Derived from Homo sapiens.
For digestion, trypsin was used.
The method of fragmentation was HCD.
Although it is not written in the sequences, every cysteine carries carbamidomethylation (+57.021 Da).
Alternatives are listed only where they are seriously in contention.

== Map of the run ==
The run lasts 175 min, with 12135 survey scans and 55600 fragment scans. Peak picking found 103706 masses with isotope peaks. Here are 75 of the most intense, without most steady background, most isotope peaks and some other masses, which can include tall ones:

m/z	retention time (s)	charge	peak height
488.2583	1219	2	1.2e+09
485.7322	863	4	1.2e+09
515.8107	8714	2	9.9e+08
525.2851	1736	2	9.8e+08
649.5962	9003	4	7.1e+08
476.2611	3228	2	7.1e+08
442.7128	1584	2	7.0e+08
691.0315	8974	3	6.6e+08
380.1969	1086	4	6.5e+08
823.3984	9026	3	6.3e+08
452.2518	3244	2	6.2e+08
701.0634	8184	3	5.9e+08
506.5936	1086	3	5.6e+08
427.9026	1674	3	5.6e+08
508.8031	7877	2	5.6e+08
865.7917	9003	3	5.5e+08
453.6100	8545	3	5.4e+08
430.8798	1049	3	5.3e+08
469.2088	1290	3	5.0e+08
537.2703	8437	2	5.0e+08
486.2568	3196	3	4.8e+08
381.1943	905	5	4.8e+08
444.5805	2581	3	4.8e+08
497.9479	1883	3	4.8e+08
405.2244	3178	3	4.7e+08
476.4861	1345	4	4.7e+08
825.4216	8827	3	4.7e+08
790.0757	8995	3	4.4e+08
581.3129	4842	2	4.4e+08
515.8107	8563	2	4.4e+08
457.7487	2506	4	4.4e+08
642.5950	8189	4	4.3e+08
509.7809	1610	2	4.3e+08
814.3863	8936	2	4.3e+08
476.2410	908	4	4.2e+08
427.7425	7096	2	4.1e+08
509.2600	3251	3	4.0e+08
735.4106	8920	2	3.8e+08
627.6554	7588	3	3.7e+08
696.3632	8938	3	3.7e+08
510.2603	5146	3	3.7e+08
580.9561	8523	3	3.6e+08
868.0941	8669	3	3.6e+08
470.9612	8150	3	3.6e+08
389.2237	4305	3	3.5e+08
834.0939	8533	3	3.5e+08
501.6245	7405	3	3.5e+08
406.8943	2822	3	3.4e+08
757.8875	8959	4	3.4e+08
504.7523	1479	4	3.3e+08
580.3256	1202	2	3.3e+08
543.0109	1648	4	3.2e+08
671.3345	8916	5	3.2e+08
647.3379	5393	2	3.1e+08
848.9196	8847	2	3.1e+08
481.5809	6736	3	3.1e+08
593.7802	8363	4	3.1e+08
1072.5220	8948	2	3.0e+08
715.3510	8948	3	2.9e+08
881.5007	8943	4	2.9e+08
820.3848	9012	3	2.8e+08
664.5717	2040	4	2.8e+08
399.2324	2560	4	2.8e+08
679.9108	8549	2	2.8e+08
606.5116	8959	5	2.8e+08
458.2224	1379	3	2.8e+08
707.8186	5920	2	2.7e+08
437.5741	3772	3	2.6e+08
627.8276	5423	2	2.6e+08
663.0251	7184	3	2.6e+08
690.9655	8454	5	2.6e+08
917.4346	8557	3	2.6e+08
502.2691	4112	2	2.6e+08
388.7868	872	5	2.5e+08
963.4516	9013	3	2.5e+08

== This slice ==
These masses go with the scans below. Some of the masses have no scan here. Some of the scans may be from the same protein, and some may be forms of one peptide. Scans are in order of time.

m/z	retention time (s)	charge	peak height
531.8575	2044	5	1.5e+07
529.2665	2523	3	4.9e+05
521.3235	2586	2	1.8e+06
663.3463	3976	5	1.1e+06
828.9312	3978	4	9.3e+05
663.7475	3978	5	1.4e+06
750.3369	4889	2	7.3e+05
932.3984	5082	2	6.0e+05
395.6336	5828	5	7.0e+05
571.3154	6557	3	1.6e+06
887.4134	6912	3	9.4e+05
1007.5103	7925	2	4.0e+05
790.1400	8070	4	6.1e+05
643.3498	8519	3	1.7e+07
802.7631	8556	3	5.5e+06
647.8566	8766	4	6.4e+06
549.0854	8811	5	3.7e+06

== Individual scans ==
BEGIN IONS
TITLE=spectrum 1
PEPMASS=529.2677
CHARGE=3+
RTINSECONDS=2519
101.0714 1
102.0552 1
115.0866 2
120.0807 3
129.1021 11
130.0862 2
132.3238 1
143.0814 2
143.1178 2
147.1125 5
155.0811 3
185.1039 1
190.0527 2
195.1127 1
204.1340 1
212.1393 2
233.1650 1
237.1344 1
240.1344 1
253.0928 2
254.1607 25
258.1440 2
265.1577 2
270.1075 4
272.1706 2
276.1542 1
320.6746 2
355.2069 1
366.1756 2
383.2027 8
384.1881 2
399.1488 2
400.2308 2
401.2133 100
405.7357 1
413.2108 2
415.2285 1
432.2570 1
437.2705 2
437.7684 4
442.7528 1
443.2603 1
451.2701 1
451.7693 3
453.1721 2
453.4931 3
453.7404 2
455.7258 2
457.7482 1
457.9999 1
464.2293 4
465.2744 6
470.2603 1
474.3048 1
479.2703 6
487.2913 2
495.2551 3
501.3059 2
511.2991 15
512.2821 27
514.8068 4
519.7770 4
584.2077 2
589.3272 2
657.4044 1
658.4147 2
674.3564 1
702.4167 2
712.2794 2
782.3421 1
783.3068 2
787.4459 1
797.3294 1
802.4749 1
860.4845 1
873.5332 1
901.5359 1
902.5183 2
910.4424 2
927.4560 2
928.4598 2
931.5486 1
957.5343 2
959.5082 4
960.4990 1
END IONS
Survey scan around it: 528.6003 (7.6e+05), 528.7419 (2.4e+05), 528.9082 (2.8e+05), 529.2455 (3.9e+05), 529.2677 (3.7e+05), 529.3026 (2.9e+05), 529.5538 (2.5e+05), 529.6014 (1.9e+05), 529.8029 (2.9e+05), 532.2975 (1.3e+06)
Ion assignments: y1 = 147.1125; y4 = 474.3048; y5 = 589.3272; y6 = 702.4167; b2 = 253.0928; b4 = 453.1721; b5 = 584.2077; b6 = 712.2794; b7 = 783.3068; y1-H2O = 129.1021; y1-NH3 = 130.0862; y2-NH3 = 258.1440; immonium Q = 101.0714; immonium E = 102.0552
Proposed peptide: DHAEMQAVIDAKQK at M+2
ID confidence: 0.90
Also possible: none in contention

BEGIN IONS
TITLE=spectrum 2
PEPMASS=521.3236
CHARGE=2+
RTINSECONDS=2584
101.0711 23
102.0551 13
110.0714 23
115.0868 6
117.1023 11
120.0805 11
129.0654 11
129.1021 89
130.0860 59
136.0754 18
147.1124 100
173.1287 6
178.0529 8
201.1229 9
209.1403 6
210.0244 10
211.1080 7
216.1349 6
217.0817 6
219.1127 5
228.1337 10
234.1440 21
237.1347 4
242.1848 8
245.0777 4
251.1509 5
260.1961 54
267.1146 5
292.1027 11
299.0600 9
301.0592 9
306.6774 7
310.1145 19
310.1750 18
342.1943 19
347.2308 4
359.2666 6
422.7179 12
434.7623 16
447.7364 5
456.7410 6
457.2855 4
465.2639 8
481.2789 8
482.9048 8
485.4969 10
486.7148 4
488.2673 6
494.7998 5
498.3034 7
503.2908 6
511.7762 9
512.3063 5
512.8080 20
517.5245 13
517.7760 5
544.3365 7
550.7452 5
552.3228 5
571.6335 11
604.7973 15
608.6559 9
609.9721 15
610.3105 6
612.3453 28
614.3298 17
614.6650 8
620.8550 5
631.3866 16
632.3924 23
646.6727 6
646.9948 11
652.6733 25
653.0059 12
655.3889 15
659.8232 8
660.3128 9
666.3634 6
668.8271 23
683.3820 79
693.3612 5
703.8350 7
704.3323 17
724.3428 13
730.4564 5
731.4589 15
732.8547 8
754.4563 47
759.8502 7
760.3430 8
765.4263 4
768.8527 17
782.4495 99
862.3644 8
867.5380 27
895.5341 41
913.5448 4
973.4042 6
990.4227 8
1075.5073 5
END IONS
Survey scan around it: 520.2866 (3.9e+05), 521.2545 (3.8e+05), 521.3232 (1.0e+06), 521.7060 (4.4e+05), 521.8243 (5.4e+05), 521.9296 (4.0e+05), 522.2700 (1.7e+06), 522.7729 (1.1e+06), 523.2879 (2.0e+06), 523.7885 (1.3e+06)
Ion assignments: y1 = 147.1124; y2 = 260.1961; y3 = 359.2666; b4 = 498.3034; b5 = 612.3453; b5++ = 306.6774; b6 = 683.3820; b6++ = 342.1943; b7 = 782.4495; b8 = 895.5341; y1-H2O = 129.1021; y1-NH3 = 130.0860; y2-H2O = 242.1848; y8-NH3++ = 434.7623; b4-NH3 = 481.2789; b7-NH3 = 765.4263; a6 = 655.3889; a7 = 754.4563; a8 = 867.5380; precursor-NH3++ = 512.8080; immonium E = 102.0551
Proposed peptide: RLVENAVLK
ID confidence: 0.99
Also possible: none in contention

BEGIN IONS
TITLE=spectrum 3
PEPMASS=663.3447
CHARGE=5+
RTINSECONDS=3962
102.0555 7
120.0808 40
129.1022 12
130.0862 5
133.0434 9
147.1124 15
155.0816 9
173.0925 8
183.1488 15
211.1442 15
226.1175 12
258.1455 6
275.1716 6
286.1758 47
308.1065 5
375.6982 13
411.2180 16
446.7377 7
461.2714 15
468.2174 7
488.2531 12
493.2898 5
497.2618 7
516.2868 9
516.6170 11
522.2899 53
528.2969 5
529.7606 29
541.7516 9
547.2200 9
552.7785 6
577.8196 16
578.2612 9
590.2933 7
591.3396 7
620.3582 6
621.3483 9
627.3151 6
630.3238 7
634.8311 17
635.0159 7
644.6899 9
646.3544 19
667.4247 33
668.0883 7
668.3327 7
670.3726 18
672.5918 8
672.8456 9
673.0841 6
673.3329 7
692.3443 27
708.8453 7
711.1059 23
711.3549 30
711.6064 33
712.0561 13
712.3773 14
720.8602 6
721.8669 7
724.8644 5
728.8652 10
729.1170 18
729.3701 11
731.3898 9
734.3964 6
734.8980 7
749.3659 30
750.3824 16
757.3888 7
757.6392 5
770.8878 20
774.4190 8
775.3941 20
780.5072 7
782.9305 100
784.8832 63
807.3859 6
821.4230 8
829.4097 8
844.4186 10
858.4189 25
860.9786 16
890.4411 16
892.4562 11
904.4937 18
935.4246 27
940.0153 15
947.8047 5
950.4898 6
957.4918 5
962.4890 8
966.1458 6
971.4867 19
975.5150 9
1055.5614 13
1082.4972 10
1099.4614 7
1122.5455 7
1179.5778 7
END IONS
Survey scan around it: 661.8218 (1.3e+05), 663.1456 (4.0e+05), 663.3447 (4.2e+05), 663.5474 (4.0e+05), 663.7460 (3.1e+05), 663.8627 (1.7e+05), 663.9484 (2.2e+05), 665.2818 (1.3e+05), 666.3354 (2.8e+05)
Ion assignments: y1 = 147.1124; y11++ = 591.3396; y13++ = 670.3726; y14++ = 734.3964; y15++ = 782.9305; y15+++ = 522.2899; y17++ = 860.9786; y18++ = 904.4937; y19++ = 940.0153; y20++ = 975.5150; y22+++ = 712.0561; b5 = 493.2898; b6 = 621.3483; b7 = 750.3824; b7++ = 375.6982; b8 = 821.4230; b8++ = 411.2180; b9 = 892.4562; b9++ = 446.7377; b10++ = 497.2618; b11 = 1122.5455; b12 = 1179.5778; b12++ = 590.2933; y1-H2O = 129.1022; y1-NH3 = 130.0862; y15-NH3++ = 774.4190; b10-H2O++ = 488.2531; b11-H2O++ = 552.7785; b14-H2O++ = 673.3329; b15-H2O++ = 708.8453; immonium E = 102.0555; y14++ iso1 = 734.8980
Proposed peptide: RPAPAQEAATEGPSAASGVPQTGPGREVAATRPK
ID confidence: 0.98
Also possible: none in contention
Probable second peptide in the scan: TAVCDIPPRGLK (2+), giving b2 = 173.0925; b5 = 547.2200; y6 = 667.4247; y7 = 780.5072; y9 = 1055.5614

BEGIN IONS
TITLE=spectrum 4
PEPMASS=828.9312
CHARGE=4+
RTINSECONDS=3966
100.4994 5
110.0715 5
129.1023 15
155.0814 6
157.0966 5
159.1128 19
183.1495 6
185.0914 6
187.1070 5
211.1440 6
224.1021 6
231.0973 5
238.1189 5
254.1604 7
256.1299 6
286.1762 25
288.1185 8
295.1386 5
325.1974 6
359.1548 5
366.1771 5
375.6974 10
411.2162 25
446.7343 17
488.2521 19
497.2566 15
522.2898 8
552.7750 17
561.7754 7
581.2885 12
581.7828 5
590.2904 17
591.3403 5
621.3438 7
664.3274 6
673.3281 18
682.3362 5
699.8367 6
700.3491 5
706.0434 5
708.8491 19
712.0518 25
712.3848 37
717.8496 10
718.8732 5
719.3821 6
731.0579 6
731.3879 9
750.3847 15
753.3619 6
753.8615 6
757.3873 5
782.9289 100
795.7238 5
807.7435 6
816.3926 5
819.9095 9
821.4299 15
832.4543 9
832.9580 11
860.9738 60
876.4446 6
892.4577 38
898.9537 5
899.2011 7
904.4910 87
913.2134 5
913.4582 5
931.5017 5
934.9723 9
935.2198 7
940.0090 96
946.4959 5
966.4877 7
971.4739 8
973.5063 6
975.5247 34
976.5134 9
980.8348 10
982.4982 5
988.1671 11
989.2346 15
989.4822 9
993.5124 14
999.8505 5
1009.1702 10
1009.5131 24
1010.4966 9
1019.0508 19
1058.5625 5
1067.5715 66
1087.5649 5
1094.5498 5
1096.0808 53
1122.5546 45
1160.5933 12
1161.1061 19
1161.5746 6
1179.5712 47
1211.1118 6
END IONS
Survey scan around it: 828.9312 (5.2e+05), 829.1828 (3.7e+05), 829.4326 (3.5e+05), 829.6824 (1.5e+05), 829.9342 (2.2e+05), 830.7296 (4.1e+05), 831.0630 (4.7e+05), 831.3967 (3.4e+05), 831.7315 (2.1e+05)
The same neutral mass as scan 3, at another charge and at about the same time. The peaks in common include scan 3's y11++, y15++, y15+++, y17++, y18++, y19++, y20++ and y22+++.
Ion assignments: y11++ = 591.3403; y15++ = 782.9289; y15+++ = 522.2898; y16++ = 832.4543; y17++ = 860.9738; y18++ = 904.4910; y19++ = 940.0090; y20++ = 975.5247; y21++ = 1019.0508; y22++ = 1067.5715; y22+++ = 712.0518; y23++ = 1096.0808; y23+++ = 731.0579; y24++ = 1160.5933; y25++ = 1211.1118; y25+++ = 807.7435; b2 = 254.1604; b3 = 325.1974; b6 = 621.3438; b7 = 750.3847; b7++ = 375.6974; b8 = 821.4299; b8++ = 411.2162; b9 = 892.4577; b9++ = 446.7343; b10 = 993.5124; b10++ = 497.2566; b11 = 1122.5546; b11++ = 561.7754; b12 = 1179.5712; b12++ = 590.2904; b14++ = 682.3362; b15++ = 717.8496; b16++ = 753.3619; y1-H2O = 129.1023; y19-NH3++ = 931.5017; y22-H2O++ = 1058.5625; y23-NH3++ = 1087.5649; b10-H2O++ = 488.2521; b11-H2O++ = 552.7750; b12-H2O = 1161.5746; b12-H2O++ = 581.2885; b12-NH3++ = 581.7828; b14-H2O++ = 673.3281; b15-H2O++ = 708.8491; b18-H2O++ = 816.3926; a11 = 1094.5498; internal-GP = 155.0814; internal-GV = 157.0966; internal-PS = 185.0914; internal-TE = 231.0973; internal-PSA-H2O = 238.1189; internal-PSA = 256.1299; internal-TEG = 288.1185; internal-ATEG = 359.1548; y22+++ iso1 = 712.3848; y23+++ iso1 = 731.3879; b16++ iso1 = 753.8615; y16++ iso1 = 832.9580
Proposed peptide: RPAPAQEAATEGPSAASGVPQTGPGREVAATRPK
ID confidence: 0.98
Also possible: none in contention

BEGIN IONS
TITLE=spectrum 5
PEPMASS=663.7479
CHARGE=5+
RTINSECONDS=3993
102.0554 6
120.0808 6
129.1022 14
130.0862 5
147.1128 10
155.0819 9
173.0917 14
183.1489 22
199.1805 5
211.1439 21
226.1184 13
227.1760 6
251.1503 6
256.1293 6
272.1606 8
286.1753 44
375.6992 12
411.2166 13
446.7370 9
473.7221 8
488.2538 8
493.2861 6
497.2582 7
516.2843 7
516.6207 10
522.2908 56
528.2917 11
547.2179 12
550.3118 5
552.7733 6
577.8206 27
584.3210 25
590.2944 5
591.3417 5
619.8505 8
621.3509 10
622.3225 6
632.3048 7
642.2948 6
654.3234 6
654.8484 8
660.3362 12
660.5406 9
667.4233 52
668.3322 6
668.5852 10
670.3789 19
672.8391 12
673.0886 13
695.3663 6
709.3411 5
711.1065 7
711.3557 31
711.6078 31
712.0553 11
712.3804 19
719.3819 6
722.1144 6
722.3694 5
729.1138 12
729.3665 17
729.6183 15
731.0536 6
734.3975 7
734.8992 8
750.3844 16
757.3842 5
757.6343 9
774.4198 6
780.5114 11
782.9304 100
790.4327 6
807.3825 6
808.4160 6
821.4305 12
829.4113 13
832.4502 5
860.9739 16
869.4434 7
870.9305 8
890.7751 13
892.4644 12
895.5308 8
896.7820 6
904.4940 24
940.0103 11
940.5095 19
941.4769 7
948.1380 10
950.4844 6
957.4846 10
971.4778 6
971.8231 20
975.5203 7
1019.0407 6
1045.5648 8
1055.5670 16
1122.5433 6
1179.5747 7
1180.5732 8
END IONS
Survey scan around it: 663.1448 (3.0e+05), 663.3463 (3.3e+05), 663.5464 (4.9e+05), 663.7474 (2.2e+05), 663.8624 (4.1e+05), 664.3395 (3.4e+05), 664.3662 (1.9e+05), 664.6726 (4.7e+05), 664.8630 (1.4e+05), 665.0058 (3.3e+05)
Ion assignments: y1 = 147.1128; y11++ = 591.3417; y12++ = 619.8505; y13++ = 670.3789; y14++ = 734.3975; y15++ = 782.9304; y15+++ = 522.2908; y16++ = 832.4502; y17++ = 860.9739; y18++ = 904.4940; y19++ = 940.0103; y20++ = 975.5203; y21++ = 1019.0407; y22+++ = 712.0553; y23+++ = 731.0536; b5 = 493.2861; b6 = 621.3509; b7 = 750.3844; b7++ = 375.6992; b8 = 821.4305; b8++ = 411.2166; b9 = 892.4644; b9++ = 446.7370; b10++ = 497.2582; b11 = 1122.5433; b12 = 1179.5747; b12++ = 590.2944; b28+++ = 890.7751; b31+++ = 971.8231; y1-H2O = 129.1022; y1-NH3 = 130.0862; y15-NH3++ = 774.4198; b10-H2O++ = 488.2538; b11-H2O++ = 552.7733; b15-NH3++ = 709.3411; internal-PSA = 256.1293; immonium E = 102.0554; y14++ iso1 = 734.8992; y19++ iso1 = 940.5095; b12 iso1 = 1180.5732
Proposed peptide: RPAPAQEAATEGPSAASGVPQTGPGREVAATRPK at M+2
ID confidence: 0.99
Also possible: none in contention

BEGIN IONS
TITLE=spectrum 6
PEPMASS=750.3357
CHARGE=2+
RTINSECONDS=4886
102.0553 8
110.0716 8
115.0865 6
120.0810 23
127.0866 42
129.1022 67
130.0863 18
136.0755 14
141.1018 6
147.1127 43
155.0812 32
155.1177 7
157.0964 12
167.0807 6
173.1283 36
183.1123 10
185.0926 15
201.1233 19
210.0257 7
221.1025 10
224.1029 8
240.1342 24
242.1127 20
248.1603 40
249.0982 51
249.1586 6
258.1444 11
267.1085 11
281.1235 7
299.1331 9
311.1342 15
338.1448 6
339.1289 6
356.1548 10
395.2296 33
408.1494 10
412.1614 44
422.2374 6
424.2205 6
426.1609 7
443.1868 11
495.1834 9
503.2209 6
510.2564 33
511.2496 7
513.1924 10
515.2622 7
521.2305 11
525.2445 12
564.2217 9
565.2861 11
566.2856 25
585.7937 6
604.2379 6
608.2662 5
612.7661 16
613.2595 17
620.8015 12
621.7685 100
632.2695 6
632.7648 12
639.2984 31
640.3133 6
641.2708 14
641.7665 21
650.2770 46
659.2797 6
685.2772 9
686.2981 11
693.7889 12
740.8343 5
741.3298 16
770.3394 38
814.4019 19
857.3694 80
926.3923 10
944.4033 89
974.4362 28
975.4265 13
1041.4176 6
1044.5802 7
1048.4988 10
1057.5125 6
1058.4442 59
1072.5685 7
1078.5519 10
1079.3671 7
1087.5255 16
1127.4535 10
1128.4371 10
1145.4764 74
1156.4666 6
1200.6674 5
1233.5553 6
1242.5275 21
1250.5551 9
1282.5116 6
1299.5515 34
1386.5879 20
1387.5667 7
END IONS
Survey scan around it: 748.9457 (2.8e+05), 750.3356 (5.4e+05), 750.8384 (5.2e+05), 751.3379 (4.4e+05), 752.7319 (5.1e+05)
Ion assignments: y1 = 147.1127; y2 = 248.1603; y3 = 395.2296; y4 = 510.2564; y5 = 639.2984; y6 = 770.3394; y7 = 857.3694; y8 = 944.4033; y9 = 1058.4442; y10 = 1145.4764; y11 = 1242.5275; y11++ = 621.7685; y12 = 1299.5515; y12++ = 650.2770; y13 = 1386.5879; y13++ = 693.7889; b2 = 201.1233; b3 = 258.1444; y1-H2O = 129.1022; y1-NH3 = 130.0863; y8-H2O = 926.3923; y9-NH3 = 1041.4176; y11-H2O++ = 612.7661; y11-NH3++ = 613.2595; y12-H2O++ = 641.2708; y12-NH3++ = 641.7665; y13-NH3++ = 685.2772; b2-H2O = 183.1123; b3-H2O = 240.1342; b5-H2O = 424.2205; a2 = 173.1283; precursor-H2O++ = 741.3298; internal-GP-CO = 127.0866; internal-GP = 155.0812; internal-PS-CO = 157.0964; internal-PS-H2O = 167.0807; internal-PS = 185.0926; internal-SGP-H2O = 224.1029; internal-SGP = 242.1127; internal-PSN-H2O = 281.1235; internal-PSN = 299.1331; internal-GPSN = 356.1548; internal-PSNSSM = 604.2379; immonium E = 102.0553; immonium F = 120.0810
Proposed peptide: LSGPSNSSMEDFTK
ID confidence: 0.99
Also possible: none in contention

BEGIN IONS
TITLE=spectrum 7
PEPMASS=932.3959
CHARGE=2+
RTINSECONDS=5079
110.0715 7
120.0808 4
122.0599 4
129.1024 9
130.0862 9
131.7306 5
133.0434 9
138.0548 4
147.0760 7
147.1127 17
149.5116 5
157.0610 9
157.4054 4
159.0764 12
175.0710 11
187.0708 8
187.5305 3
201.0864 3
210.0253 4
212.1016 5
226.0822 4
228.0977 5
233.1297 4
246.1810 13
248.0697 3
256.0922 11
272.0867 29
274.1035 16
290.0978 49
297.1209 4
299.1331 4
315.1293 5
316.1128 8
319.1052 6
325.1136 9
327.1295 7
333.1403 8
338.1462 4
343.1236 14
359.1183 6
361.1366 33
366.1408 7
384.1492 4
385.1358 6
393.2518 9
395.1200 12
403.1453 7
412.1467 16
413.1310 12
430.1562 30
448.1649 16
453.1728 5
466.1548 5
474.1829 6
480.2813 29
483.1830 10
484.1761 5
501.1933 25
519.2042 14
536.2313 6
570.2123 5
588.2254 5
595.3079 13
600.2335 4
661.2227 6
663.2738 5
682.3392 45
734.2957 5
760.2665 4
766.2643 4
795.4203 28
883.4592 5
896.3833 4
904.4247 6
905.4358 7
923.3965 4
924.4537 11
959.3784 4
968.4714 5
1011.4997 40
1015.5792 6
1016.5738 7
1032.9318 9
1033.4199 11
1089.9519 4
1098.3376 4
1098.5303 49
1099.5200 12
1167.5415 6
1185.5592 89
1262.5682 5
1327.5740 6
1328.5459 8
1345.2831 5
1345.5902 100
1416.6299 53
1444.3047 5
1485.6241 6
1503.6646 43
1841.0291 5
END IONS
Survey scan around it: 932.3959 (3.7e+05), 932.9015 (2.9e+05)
Ion assignments: y1 = 147.1127; y2 = 246.1810; y3 = 393.2518; y4 = 480.2813; y5 = 595.3079; y6 = 682.3392; y7 = 795.4203; y9 = 1011.4997; y10 = 1098.5303; y11 = 1185.5592; y12 = 1345.5902; y13 = 1416.6299; y14 = 1503.6646; b2 = 175.0710; b3 = 290.0978; b4 = 361.1366; b5 = 448.1649; b6 = 519.2042; b8 = 766.2643; y1-H2O = 129.1024; y1-NH3 = 130.0862; y11-H2O = 1167.5415; y12-H2O = 1327.5740; b2-H2O = 157.0610; b3-H2O = 272.0867; b4-H2O = 343.1236; b5-H2O = 430.1562; b6-H2O = 501.1933; b7-H2O = 661.2227; a2 = 147.0760; a4 = 333.1403; precursor-H2O++ = 923.3965; internal-AS = 159.0764; internal-DA = 187.0708; internal-CS = 248.0697; internal-SDA-H2O = 256.0922; internal-SDA = 274.1035; internal-SAC = 319.1052; immonium F = 120.0808; immonium C(cam) = 133.0434
Proposed peptide: SSDASACSSSEISDSFVK
ID confidence: 0.99
Also possible: none in contention

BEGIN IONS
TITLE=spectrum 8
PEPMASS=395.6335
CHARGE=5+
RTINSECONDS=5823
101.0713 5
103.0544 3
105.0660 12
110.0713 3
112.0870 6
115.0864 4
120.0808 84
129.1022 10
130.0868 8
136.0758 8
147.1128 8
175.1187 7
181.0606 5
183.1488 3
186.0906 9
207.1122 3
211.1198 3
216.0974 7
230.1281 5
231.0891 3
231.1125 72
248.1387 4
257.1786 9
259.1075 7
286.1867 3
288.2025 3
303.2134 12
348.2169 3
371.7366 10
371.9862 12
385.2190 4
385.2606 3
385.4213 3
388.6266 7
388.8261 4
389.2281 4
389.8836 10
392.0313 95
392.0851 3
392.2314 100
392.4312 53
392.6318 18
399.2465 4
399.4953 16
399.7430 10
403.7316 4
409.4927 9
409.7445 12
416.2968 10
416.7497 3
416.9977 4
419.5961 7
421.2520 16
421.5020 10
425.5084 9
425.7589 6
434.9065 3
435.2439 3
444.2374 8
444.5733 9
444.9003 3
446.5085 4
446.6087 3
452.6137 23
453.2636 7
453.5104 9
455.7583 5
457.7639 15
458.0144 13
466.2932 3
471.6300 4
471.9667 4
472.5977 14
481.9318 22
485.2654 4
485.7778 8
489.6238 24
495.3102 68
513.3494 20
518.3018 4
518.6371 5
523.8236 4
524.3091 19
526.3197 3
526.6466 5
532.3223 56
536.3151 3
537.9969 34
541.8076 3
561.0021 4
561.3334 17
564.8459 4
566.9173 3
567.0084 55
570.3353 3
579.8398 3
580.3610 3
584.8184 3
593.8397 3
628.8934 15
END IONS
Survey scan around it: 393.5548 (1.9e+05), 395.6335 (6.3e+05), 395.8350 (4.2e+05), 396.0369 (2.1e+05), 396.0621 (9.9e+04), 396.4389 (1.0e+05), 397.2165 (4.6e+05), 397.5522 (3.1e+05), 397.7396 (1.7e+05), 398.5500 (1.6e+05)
Ion assignments: y1 = 147.1128; y2 = 303.2134; y3 = 416.2968; y4 = 513.3494; y4++ = 257.1786; y8++ = 523.8236; y10++ = 628.8934; y10+++ = 419.5961; y11+++ = 471.6300; y12+++ = 495.3102; y13+++ = 537.9969; y14+++ = 567.0084; y1-H2O = 129.1022; y1-NH3 = 130.0868; y2-NH3 = 286.1867; b2-NH3 = 259.1075; b10-NH3++ = 584.8184; a1 = 101.0713; a2 = 248.1387; precursor-H2O^5 = 392.0313; precursor-NH3^5 = 392.2314; internal-SQ = 216.0974; immonium R-NH3 = 112.0870; immonium F = 120.0808; immonium Y = 136.0758; precursor-NH3^5 iso1 = 392.4312; precursor-NH3^5 iso2 = 392.6318; y11+++ iso1 = 471.9667
Proposed peptide: QFSQARPLTRYLPIRK
ID confidence: 0.99
Also possible: none in contention

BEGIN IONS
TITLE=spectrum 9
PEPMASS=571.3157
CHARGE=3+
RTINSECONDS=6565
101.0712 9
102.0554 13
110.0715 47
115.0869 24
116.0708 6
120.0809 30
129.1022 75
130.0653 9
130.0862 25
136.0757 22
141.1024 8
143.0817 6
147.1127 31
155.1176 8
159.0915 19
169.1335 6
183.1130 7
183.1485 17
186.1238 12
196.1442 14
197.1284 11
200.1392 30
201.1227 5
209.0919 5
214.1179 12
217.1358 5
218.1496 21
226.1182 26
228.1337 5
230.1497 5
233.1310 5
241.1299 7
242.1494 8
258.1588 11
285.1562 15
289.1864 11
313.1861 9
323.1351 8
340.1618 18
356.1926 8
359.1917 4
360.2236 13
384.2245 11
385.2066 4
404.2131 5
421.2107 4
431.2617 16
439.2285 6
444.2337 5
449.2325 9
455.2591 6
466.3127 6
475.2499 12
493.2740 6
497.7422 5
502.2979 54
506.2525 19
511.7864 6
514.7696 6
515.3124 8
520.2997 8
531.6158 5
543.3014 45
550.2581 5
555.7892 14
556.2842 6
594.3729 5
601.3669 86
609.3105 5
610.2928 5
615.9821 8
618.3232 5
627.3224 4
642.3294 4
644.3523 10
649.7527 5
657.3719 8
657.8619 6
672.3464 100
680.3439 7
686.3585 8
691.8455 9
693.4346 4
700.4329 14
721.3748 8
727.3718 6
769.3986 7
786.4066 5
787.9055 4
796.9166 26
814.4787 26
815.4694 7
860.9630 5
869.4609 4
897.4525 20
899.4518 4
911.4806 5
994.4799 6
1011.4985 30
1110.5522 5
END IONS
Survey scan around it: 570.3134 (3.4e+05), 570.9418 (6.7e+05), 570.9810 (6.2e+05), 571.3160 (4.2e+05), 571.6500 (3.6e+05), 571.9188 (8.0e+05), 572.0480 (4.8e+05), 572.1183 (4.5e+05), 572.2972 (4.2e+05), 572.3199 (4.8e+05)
Ion assignments: y1 = 147.1127; y2 = 218.1496; y3 = 289.1864; y4 = 360.2236; y5 = 431.2617; y6 = 502.2979; y7 = 601.3669; y8 = 700.4329; y9 = 814.4787; y11++ = 520.2997; b2 = 258.1588; b3 = 444.2337; b4 = 543.3014; b5 = 672.3464; b6 = 769.3986; b6++ = 385.2066; b7 = 897.4525; b7++ = 449.2325; b8 = 1011.4985; b8++ = 506.2525; b9++ = 555.7892; y1-H2O = 129.1022; y1-NH3 = 130.0862; y2-H2O = 200.1392; y2-NH3 = 201.1227; y11-NH3++ = 511.7864; b2-NH3 = 241.1299; b8-NH3 = 994.4799; b8-NH3++ = 497.7422; a4 = 515.3124; a5 = 644.3523; a7 = 869.4609; internal-AA-CO = 115.0869; internal-AA = 143.0817; internal-NV-CO = 186.1238; internal-NV = 214.1179; internal-PQ = 226.1182; internal-VAA = 242.1494; internal-AAAA = 285.1562; internal-NVV = 313.1861; internal-PQN = 340.1618; internal-NVVA = 384.2245; internal-PQNV = 439.2285; immonium Q = 101.0712; immonium E = 102.0554; immonium W = 159.0915
Proposed peptide: TRWVEPQNVVAAAAAK at M+1
ID confidence: 0.99
Also possible: none in contention

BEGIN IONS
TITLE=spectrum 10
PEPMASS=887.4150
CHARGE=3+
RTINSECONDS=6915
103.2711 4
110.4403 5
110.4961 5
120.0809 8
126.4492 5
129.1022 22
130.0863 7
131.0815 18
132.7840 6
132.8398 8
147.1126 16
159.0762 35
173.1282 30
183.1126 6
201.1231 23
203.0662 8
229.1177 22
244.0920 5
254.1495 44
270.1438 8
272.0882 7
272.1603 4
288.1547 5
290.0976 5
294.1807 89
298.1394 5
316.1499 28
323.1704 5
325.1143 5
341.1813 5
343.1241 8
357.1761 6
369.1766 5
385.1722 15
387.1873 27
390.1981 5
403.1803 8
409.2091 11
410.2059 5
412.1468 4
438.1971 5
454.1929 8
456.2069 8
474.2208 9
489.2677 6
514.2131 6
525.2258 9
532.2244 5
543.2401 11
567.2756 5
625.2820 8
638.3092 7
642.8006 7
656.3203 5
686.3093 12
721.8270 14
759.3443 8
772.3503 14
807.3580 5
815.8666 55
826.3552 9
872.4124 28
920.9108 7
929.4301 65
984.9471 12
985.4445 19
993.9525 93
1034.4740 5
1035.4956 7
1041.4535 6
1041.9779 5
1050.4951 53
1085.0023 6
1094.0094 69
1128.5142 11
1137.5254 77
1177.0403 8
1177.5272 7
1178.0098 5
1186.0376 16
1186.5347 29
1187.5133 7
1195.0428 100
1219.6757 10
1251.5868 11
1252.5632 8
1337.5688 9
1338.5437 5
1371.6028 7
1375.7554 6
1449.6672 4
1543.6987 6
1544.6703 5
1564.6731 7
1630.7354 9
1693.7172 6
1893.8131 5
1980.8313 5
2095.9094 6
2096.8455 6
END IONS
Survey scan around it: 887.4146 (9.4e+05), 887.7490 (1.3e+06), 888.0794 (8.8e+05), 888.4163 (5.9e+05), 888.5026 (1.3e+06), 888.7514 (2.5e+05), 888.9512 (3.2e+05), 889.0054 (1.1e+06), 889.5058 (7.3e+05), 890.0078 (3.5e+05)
Ion assignments: y1 = 147.1126; y2 = 294.1807; y3 = 409.2091; y5 = 625.2820; y7 = 826.3552; y9 = 1041.4535; y11++ = 642.8006; y12 = 1371.6028; y12++ = 686.3093; y13++ = 721.8270; y14 = 1543.6987; y14++ = 772.3503; y15 = 1630.7354; y15++ = 815.8666; y16++ = 872.4124; y17++ = 929.4301; y18++ = 993.9525; y19++ = 1050.4951; y20++ = 1094.0094; y21++ = 1137.5254; y22++ = 1195.0428; y23++ = 1251.5868; b2 = 159.0762; b3 = 272.1603; b4 = 387.1873; b5 = 474.2208; y1-H2O = 129.1022; y1-NH3 = 130.0863; y15-NH3++ = 807.3580; y17-NH3++ = 920.9108; y18-H2O++ = 984.9471; y18-NH3++ = 985.4445; y19-NH3++ = 1041.9779; y20-H2O++ = 1085.0023; y21-H2O++ = 1128.5142; y22-H2O++ = 1186.0376; y22-NH3++ = 1186.5347; b3-H2O = 254.1495; b4-H2O = 369.1766; b5-H2O = 456.2069; b6-H2O = 543.2401; b7-H2O = 656.3203; a2 = 131.0815; internal-SI-CO = 173.1282; internal-SI-H2O = 183.1126; internal-SI = 201.1231; internal-DS = 203.0662; internal-ID = 229.1177; internal-EN = 244.0920; internal-SSL-H2O = 270.1438; internal-DSS-H2O = 272.0882; internal-SSL = 288.1547; internal-DSS = 290.0976; internal-SID-H2O = 298.1394; internal-SID = 316.1499; internal-LEN = 357.1761; internal-SIDS = 403.1803; immonium F = 120.0809
Proposed peptide: ASIDSSLENLSTASSRSQSNSEDFK
ID confidence: 0.99
Also possible: none in contention

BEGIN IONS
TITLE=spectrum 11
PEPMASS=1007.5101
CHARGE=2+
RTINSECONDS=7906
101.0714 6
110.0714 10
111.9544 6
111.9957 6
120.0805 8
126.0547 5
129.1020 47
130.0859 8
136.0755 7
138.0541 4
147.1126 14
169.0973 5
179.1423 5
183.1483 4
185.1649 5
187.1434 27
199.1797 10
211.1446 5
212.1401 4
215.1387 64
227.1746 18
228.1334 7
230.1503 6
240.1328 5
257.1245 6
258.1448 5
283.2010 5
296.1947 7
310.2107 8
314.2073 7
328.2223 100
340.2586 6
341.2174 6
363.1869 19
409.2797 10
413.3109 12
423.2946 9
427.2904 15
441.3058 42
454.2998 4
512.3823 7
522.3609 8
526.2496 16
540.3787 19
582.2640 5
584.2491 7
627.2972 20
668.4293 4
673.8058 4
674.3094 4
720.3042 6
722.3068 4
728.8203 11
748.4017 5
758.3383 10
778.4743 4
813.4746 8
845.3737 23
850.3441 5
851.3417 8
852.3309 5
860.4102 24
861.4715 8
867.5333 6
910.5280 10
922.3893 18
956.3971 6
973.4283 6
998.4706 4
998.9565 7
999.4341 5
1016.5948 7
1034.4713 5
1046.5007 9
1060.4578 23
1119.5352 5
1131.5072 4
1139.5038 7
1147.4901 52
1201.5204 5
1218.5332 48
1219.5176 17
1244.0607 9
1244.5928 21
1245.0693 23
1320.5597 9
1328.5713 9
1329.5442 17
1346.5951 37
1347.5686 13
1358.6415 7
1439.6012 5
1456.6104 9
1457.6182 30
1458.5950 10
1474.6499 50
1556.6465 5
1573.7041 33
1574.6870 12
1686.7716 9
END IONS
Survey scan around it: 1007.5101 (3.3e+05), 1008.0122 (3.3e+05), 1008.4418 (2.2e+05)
Ion assignments: y1 = 147.1126; y3 = 363.1869; y4 = 526.2496; y5 = 627.2972; y6 = 758.3383; y7 = 845.3737; y8 = 973.4283; y9 = 1060.4578; y10 = 1147.4901; y11 = 1218.5332; y12 = 1346.5951; y12++ = 673.8058; y13 = 1474.6499; y14 = 1573.7041; b2 = 215.1387; b3 = 328.2223; b4 = 441.3058; b5 = 540.3787; b6 = 668.4293; b8 = 867.5333; y1-H2O = 129.1020; y1-NH3 = 130.0859; y2-H2O = 258.1448; y8-NH3 = 956.3971; y12-H2O = 1328.5713; y12-NH3 = 1329.5442; y13-NH3 = 1457.6182; y13-H2O++ = 728.8203; b3-H2O = 310.2107; b4-H2O = 423.2946; b5-H2O = 522.3609; b7-H2O = 778.4743; a2 = 187.1434; a4 = 413.3109; a5 = 512.3823; internal-LL-CO = 199.1797; internal-LL = 227.1746; internal-VQ = 228.1334; internal-QQ = 257.1245; internal-LLL = 340.2586; internal-LVQ = 341.2174; internal-LLVQ = 454.2998; immonium Q = 101.0714; immonium Y = 136.0755; y12++ iso1 = 674.3094
Proposed peptide: TLLLVQQASSQSMTYSEK
ID confidence: 0.99
Also possible: none in contention

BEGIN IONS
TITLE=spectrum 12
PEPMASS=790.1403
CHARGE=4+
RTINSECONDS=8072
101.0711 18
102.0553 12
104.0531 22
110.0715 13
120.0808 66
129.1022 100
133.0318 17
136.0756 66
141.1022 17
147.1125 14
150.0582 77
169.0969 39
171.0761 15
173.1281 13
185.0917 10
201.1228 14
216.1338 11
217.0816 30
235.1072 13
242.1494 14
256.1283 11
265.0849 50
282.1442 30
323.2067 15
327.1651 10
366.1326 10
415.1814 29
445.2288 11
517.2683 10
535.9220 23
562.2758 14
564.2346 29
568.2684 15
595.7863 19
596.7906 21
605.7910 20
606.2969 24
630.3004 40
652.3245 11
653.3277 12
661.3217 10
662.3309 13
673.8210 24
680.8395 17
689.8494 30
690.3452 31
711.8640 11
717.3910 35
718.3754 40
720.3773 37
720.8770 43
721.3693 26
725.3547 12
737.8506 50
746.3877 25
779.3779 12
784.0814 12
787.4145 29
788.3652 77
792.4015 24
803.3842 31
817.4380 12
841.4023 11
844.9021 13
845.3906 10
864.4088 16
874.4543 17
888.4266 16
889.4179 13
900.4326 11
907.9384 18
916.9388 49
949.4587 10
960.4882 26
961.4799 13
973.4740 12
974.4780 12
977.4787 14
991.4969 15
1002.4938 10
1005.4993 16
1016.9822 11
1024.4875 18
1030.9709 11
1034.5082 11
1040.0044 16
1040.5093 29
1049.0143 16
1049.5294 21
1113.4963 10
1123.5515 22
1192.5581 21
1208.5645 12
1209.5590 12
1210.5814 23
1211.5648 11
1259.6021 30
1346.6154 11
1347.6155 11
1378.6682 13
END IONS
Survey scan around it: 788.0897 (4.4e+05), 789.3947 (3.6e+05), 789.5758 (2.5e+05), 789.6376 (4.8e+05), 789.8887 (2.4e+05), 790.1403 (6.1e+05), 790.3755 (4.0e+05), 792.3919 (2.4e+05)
Ion assignments: y1 = 147.1125; y6 = 787.4145; y7 = 874.4543; y10 = 1259.6021; y10++ = 630.3004; y11 = 1346.6154; y11++ = 673.8210; y13++ = 737.8506; y14++ = 788.3652; y15++ = 844.9021; y16++ = 888.4266; y17++ = 916.9388; y18++ = 973.4740; y19++ = 1016.9822; b8 = 792.4015; b9++ = 445.2288; b10 = 960.4882; b11 = 1123.5515; b11++ = 562.2758; b12 = 1210.5814; b12++ = 605.7910; b13++ = 662.3309; y1-H2O = 129.1022; y14-H2O++ = 779.3779; y17-H2O++ = 907.9384; b12-H2O = 1192.5581; b12-H2O++ = 596.7906; b13-H2O++ = 653.3277; b15-H2O++ = 725.3547; internal-SPA = 256.1283; immonium Q = 101.0711; immonium F = 120.0808; immonium Y = 136.0756; b12++ iso1 = 606.2969; y11 iso1 = 1347.6155
Proposed peptide: GSFSGRLSPAYSLGSLTGASPCQSPCVQRK at M+2
ID confidence: 0.99
Also possible: none in contention

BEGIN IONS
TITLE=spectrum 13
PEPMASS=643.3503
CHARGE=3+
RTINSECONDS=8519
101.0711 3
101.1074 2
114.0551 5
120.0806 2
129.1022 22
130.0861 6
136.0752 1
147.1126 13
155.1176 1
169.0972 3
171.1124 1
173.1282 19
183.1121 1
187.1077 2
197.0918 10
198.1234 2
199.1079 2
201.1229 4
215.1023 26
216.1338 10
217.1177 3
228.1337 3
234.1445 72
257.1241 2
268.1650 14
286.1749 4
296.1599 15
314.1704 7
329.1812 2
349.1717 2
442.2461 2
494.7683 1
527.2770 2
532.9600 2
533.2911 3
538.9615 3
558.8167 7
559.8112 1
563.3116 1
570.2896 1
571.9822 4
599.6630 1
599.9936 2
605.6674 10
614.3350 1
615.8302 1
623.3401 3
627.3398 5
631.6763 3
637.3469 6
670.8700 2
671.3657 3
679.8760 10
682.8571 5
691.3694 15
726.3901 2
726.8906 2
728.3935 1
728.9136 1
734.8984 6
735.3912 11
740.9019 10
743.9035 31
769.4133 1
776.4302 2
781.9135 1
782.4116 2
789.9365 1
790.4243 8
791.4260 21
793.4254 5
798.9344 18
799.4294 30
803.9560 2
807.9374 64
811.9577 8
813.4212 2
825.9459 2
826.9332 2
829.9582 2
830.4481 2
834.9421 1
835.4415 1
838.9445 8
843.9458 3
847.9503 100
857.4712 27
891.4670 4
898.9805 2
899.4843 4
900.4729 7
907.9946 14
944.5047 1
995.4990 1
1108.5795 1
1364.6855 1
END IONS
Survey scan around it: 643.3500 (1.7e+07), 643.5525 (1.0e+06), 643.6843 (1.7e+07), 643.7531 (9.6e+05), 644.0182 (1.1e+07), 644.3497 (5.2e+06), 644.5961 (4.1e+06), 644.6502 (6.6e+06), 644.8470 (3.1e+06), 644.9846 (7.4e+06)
Ion assignments: y1 = 147.1126; y2 = 234.1445; y3 = 349.1717; y9++ = 558.8167; y10++ = 623.3401; y11++ = 679.8760; y12++ = 743.9035; y13++ = 807.9374; y13+++ = 538.9615; y14++ = 857.4712; y14+++ = 571.9822; y15++ = 907.9946; y15+++ = 605.6674; b1 = 114.0551; b2 = 215.1023; b3 = 314.1704; b5 = 570.2896; b12++ = 740.9019; b14++ = 847.9503; b15++ = 891.4670; y1-H2O = 129.1022; y1-NH3 = 130.0861; y2-H2O = 216.1338; y2-NH3 = 217.1177; y10-H2O++ = 614.3350; y11-H2O++ = 670.8700; y11-NH3++ = 671.3657; y12-H2O++ = 734.8984; y12-NH3++ = 735.3912; y13-H2O++ = 798.9344; y13-NH3++ = 799.4294; y15-NH3++ = 899.4843; b2-H2O = 197.0918; b3-H2O = 296.1599; b14-H2O++ = 838.9445; a2 = 187.1077; a3 = 286.1749; precursor-H2O+++ = 637.3469; internal-TV-CO = 173.1282; internal-TV-H2O = 183.1121; internal-TV = 201.1229; internal-VQ = 228.1337; internal-QQ = 257.1241; internal-TVQ = 329.1812; immonium Q = 101.0711; immonium K = 101.1074
Proposed peptide: (ac)-ATVQQLEGRWRLVDSK
ID confidence: 0.99
Also possible: none in contention

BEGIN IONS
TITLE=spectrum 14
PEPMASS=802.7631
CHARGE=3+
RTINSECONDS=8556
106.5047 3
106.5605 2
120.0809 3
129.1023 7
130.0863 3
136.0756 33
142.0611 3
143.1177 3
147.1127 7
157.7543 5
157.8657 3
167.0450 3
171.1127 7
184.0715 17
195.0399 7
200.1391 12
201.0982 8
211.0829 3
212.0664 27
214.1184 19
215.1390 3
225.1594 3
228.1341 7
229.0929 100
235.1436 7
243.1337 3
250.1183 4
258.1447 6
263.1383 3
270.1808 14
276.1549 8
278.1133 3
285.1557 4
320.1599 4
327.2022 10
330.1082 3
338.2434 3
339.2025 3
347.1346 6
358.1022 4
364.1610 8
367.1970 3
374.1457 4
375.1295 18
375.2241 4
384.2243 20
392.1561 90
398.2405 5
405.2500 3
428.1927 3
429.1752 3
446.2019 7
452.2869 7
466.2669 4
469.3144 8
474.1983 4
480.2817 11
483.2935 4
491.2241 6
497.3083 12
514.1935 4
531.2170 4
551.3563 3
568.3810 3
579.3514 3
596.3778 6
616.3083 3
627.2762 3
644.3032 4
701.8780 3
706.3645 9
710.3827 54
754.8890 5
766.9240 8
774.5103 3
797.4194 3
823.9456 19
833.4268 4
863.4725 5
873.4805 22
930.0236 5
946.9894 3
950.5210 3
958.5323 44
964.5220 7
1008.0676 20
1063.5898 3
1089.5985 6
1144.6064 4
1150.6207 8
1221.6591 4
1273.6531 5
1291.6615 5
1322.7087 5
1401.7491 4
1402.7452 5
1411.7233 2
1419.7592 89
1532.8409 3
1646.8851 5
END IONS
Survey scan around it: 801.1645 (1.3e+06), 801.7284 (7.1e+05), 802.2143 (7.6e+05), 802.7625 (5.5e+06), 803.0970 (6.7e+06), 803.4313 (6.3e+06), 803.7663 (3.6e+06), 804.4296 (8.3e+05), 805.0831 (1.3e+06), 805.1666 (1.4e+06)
Ion assignments: y1 = 147.1127; y2 = 276.1549; y3 = 375.2241; y7 = 863.4725; y8 = 964.5220; y9 = 1063.5898; y10 = 1150.6207; y11 = 1221.6591; y12 = 1322.7087; y13 = 1419.7592; y13++ = 710.3827; y14 = 1532.8409; y14++ = 766.9240; y15 = 1646.8851; y15++ = 823.9456; y16++ = 873.4805; y17++ = 930.0236; y18++ = 958.5323; y19++ = 1008.0676; y20++ = 1089.5985; b2 = 229.0929; b3 = 392.1561; b4 = 491.2241; y1-H2O = 129.1023; y1-NH3 = 130.0863; y2-H2O = 258.1447; y13-H2O = 1401.7491; b2-H2O = 211.0829; b2-NH3 = 212.0664; b3-H2O = 374.1457; b3-NH3 = 375.1295; b4-NH3 = 474.1983; b5-NH3 = 531.2170; b6-NH3 = 644.3032; a2 = 201.0982; a3 = 364.1610; internal-GL-CO = 143.1177; internal-GL = 171.1127; internal-NI-CO = 200.1391; internal-VN = 214.1184; internal-NI = 228.1341; internal-YV-CO = 235.1436; internal-NY-CO = 250.1183; internal-YV = 263.1383; internal-VGL = 270.1808; internal-NY = 278.1133; internal-YVG = 320.1599; internal-LVN = 327.2022; internal-GLVN = 384.2243; immonium F = 120.0809; immonium Y = 136.0756; y13-H2O iso1 = 1402.7452
Proposed peptide: NNYVGLVNIPTASVTGRQFVEK
ID confidence: 0.99
Also possible: none in contention

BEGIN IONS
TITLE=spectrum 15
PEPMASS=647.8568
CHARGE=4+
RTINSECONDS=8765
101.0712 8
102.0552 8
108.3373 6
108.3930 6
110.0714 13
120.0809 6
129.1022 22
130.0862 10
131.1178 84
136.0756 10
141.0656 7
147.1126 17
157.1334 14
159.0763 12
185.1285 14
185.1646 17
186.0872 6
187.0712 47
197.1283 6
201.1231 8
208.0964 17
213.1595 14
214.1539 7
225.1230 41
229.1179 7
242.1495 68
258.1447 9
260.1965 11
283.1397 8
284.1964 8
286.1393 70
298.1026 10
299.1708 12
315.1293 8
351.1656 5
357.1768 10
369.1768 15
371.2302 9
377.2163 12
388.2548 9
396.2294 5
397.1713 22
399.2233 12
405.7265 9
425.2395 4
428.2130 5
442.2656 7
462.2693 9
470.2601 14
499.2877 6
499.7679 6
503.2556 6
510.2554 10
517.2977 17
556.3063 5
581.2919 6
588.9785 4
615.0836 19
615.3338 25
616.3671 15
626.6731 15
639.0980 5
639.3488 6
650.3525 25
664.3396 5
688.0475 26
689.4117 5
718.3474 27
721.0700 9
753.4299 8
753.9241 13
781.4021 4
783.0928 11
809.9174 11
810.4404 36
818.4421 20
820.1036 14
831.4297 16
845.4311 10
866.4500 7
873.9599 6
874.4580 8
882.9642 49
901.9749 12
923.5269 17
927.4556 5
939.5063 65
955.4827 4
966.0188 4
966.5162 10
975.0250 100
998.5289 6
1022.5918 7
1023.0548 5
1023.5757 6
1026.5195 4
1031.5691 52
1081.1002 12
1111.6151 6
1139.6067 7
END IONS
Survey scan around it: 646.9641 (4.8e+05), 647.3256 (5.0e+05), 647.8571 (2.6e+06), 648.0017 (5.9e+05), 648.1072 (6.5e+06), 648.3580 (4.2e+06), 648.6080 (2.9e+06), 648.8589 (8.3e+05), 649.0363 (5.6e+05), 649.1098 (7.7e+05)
Ion assignments: y1 = 147.1126; y2 = 260.1965; y3 = 388.2548; y4 = 517.2977; y5 = 616.3671; y6 = 753.4299; y6++ = 377.2163; y7 = 810.4404; y7++ = 405.7265; y8 = 923.5269; y8++ = 462.2693; y9 = 1022.5918; y13++ = 753.9241; y14++ = 818.4421; y15++ = 882.9642; y15+++ = 588.9785; y16++ = 939.5063; y16+++ = 626.6731; y17++ = 975.0250; y17+++ = 650.3525; y18++ = 1031.5691; y18+++ = 688.0475; y19++ = 1081.1002; y19+++ = 721.0700; y21+++ = 783.0928; b2 = 242.1495; b3 = 299.1708; b4 = 428.2130; y1-H2O = 129.1022; y1-NH3 = 130.0862; y3-NH3 = 371.2302; y4-H2O = 499.2877; y15-H2O++ = 873.9599; y15-NH3++ = 874.4580; y17-H2O++ = 966.0188; y17-NH3++ = 966.5162; y18-NH3++ = 1023.0548; b2-NH3 = 225.1230; b5-NH3 = 510.2554; a2 = 214.1539; internal-LA-CO = 157.1334; internal-GE-CO = 159.0763; internal-LA = 185.1285; internal-VL-CO = 185.1646; internal-QG = 186.0872; internal-GE = 187.0712; internal-EV-CO = 201.1231; internal-VL = 213.1595; internal-EV = 229.1179; internal-VLA = 284.1964; internal-GEV = 286.1393; internal-QGE = 315.1293; internal-VEQ = 357.1768; internal-GEVL = 399.2233; internal-VEQL = 470.2601; immonium Q = 101.0712; immonium E = 102.0552; immonium H = 110.0714
Proposed peptide: LQGEVLALEEERAQVLGHVEQLK
ID confidence: 0.99
Also possible: none in contention

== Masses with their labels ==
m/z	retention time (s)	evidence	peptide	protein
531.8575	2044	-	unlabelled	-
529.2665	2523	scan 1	DHAEMQAVIDAKQK at M+2	RASAL2
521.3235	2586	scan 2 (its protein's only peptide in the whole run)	RLVENAVLK	AKAP7 (rests on one peptide)
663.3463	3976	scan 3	RPAPAQEAATEGPSAASGVPQTGPGREVAATRPK	MAGED4
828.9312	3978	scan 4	RPAPAQEAATEGPSAASGVPQTGPGREVAATRPK	MAGED4
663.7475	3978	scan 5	RPAPAQEAATEGPSAASGVPQTGPGREVAATRPK at M+2	MAGED4
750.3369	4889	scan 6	LSGPSNSSMEDFTK	RASAL2
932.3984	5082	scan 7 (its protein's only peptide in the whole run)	SSDASACSSSEISDSFVK	PRKACB (rests on one peptide)
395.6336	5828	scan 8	QFSQARPLTRYLPIRK	PHLDB1
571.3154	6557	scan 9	TRWVEPQNVVAAAAAK at M+1	MAGED4
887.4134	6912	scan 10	ASIDSSLENLSTASSRSQSNSEDFK	RASAL2
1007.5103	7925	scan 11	TLLLVQQASSQSMTYSEK	RASAL2
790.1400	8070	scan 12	GSFSGRLSPAYSLGSLTGASPCQSPCVQRK at M+2	PHLDB1
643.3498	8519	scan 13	(ac)-ATVQQLEGRWRLVDSK	FABP5
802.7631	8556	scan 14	NNYVGLVNIPTASVTGRQFVEK	RASAL2
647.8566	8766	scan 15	LQGEVLALEEERAQVLGHVEQLK	PHLDB1
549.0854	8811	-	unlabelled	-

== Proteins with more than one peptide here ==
- Scans 1, 6, 10, 11 and 14: 5 peptides of Ras GTPase-activating protein nGAP (RASAL2, Q9UJF2). These scans cover residues 244-265, 677-694, 798-836 and 1067-1080 of its 1139 residues.
- Scans 3, 4, 5 and 9: 2 peptides of Melanoma-associated antigen D4 (MAGED4, Q96JG8). These scans cover residues 254-287 and 298-313 of its 741 residues.
- Scans 8, 12 and 15: 3 peptides of Pleckstrin homology-like domain family B member 1 (PHLDB1, Q86UU1). These scans cover residues 532-561, 709-731 and 1215-1230 of its 1377 residues.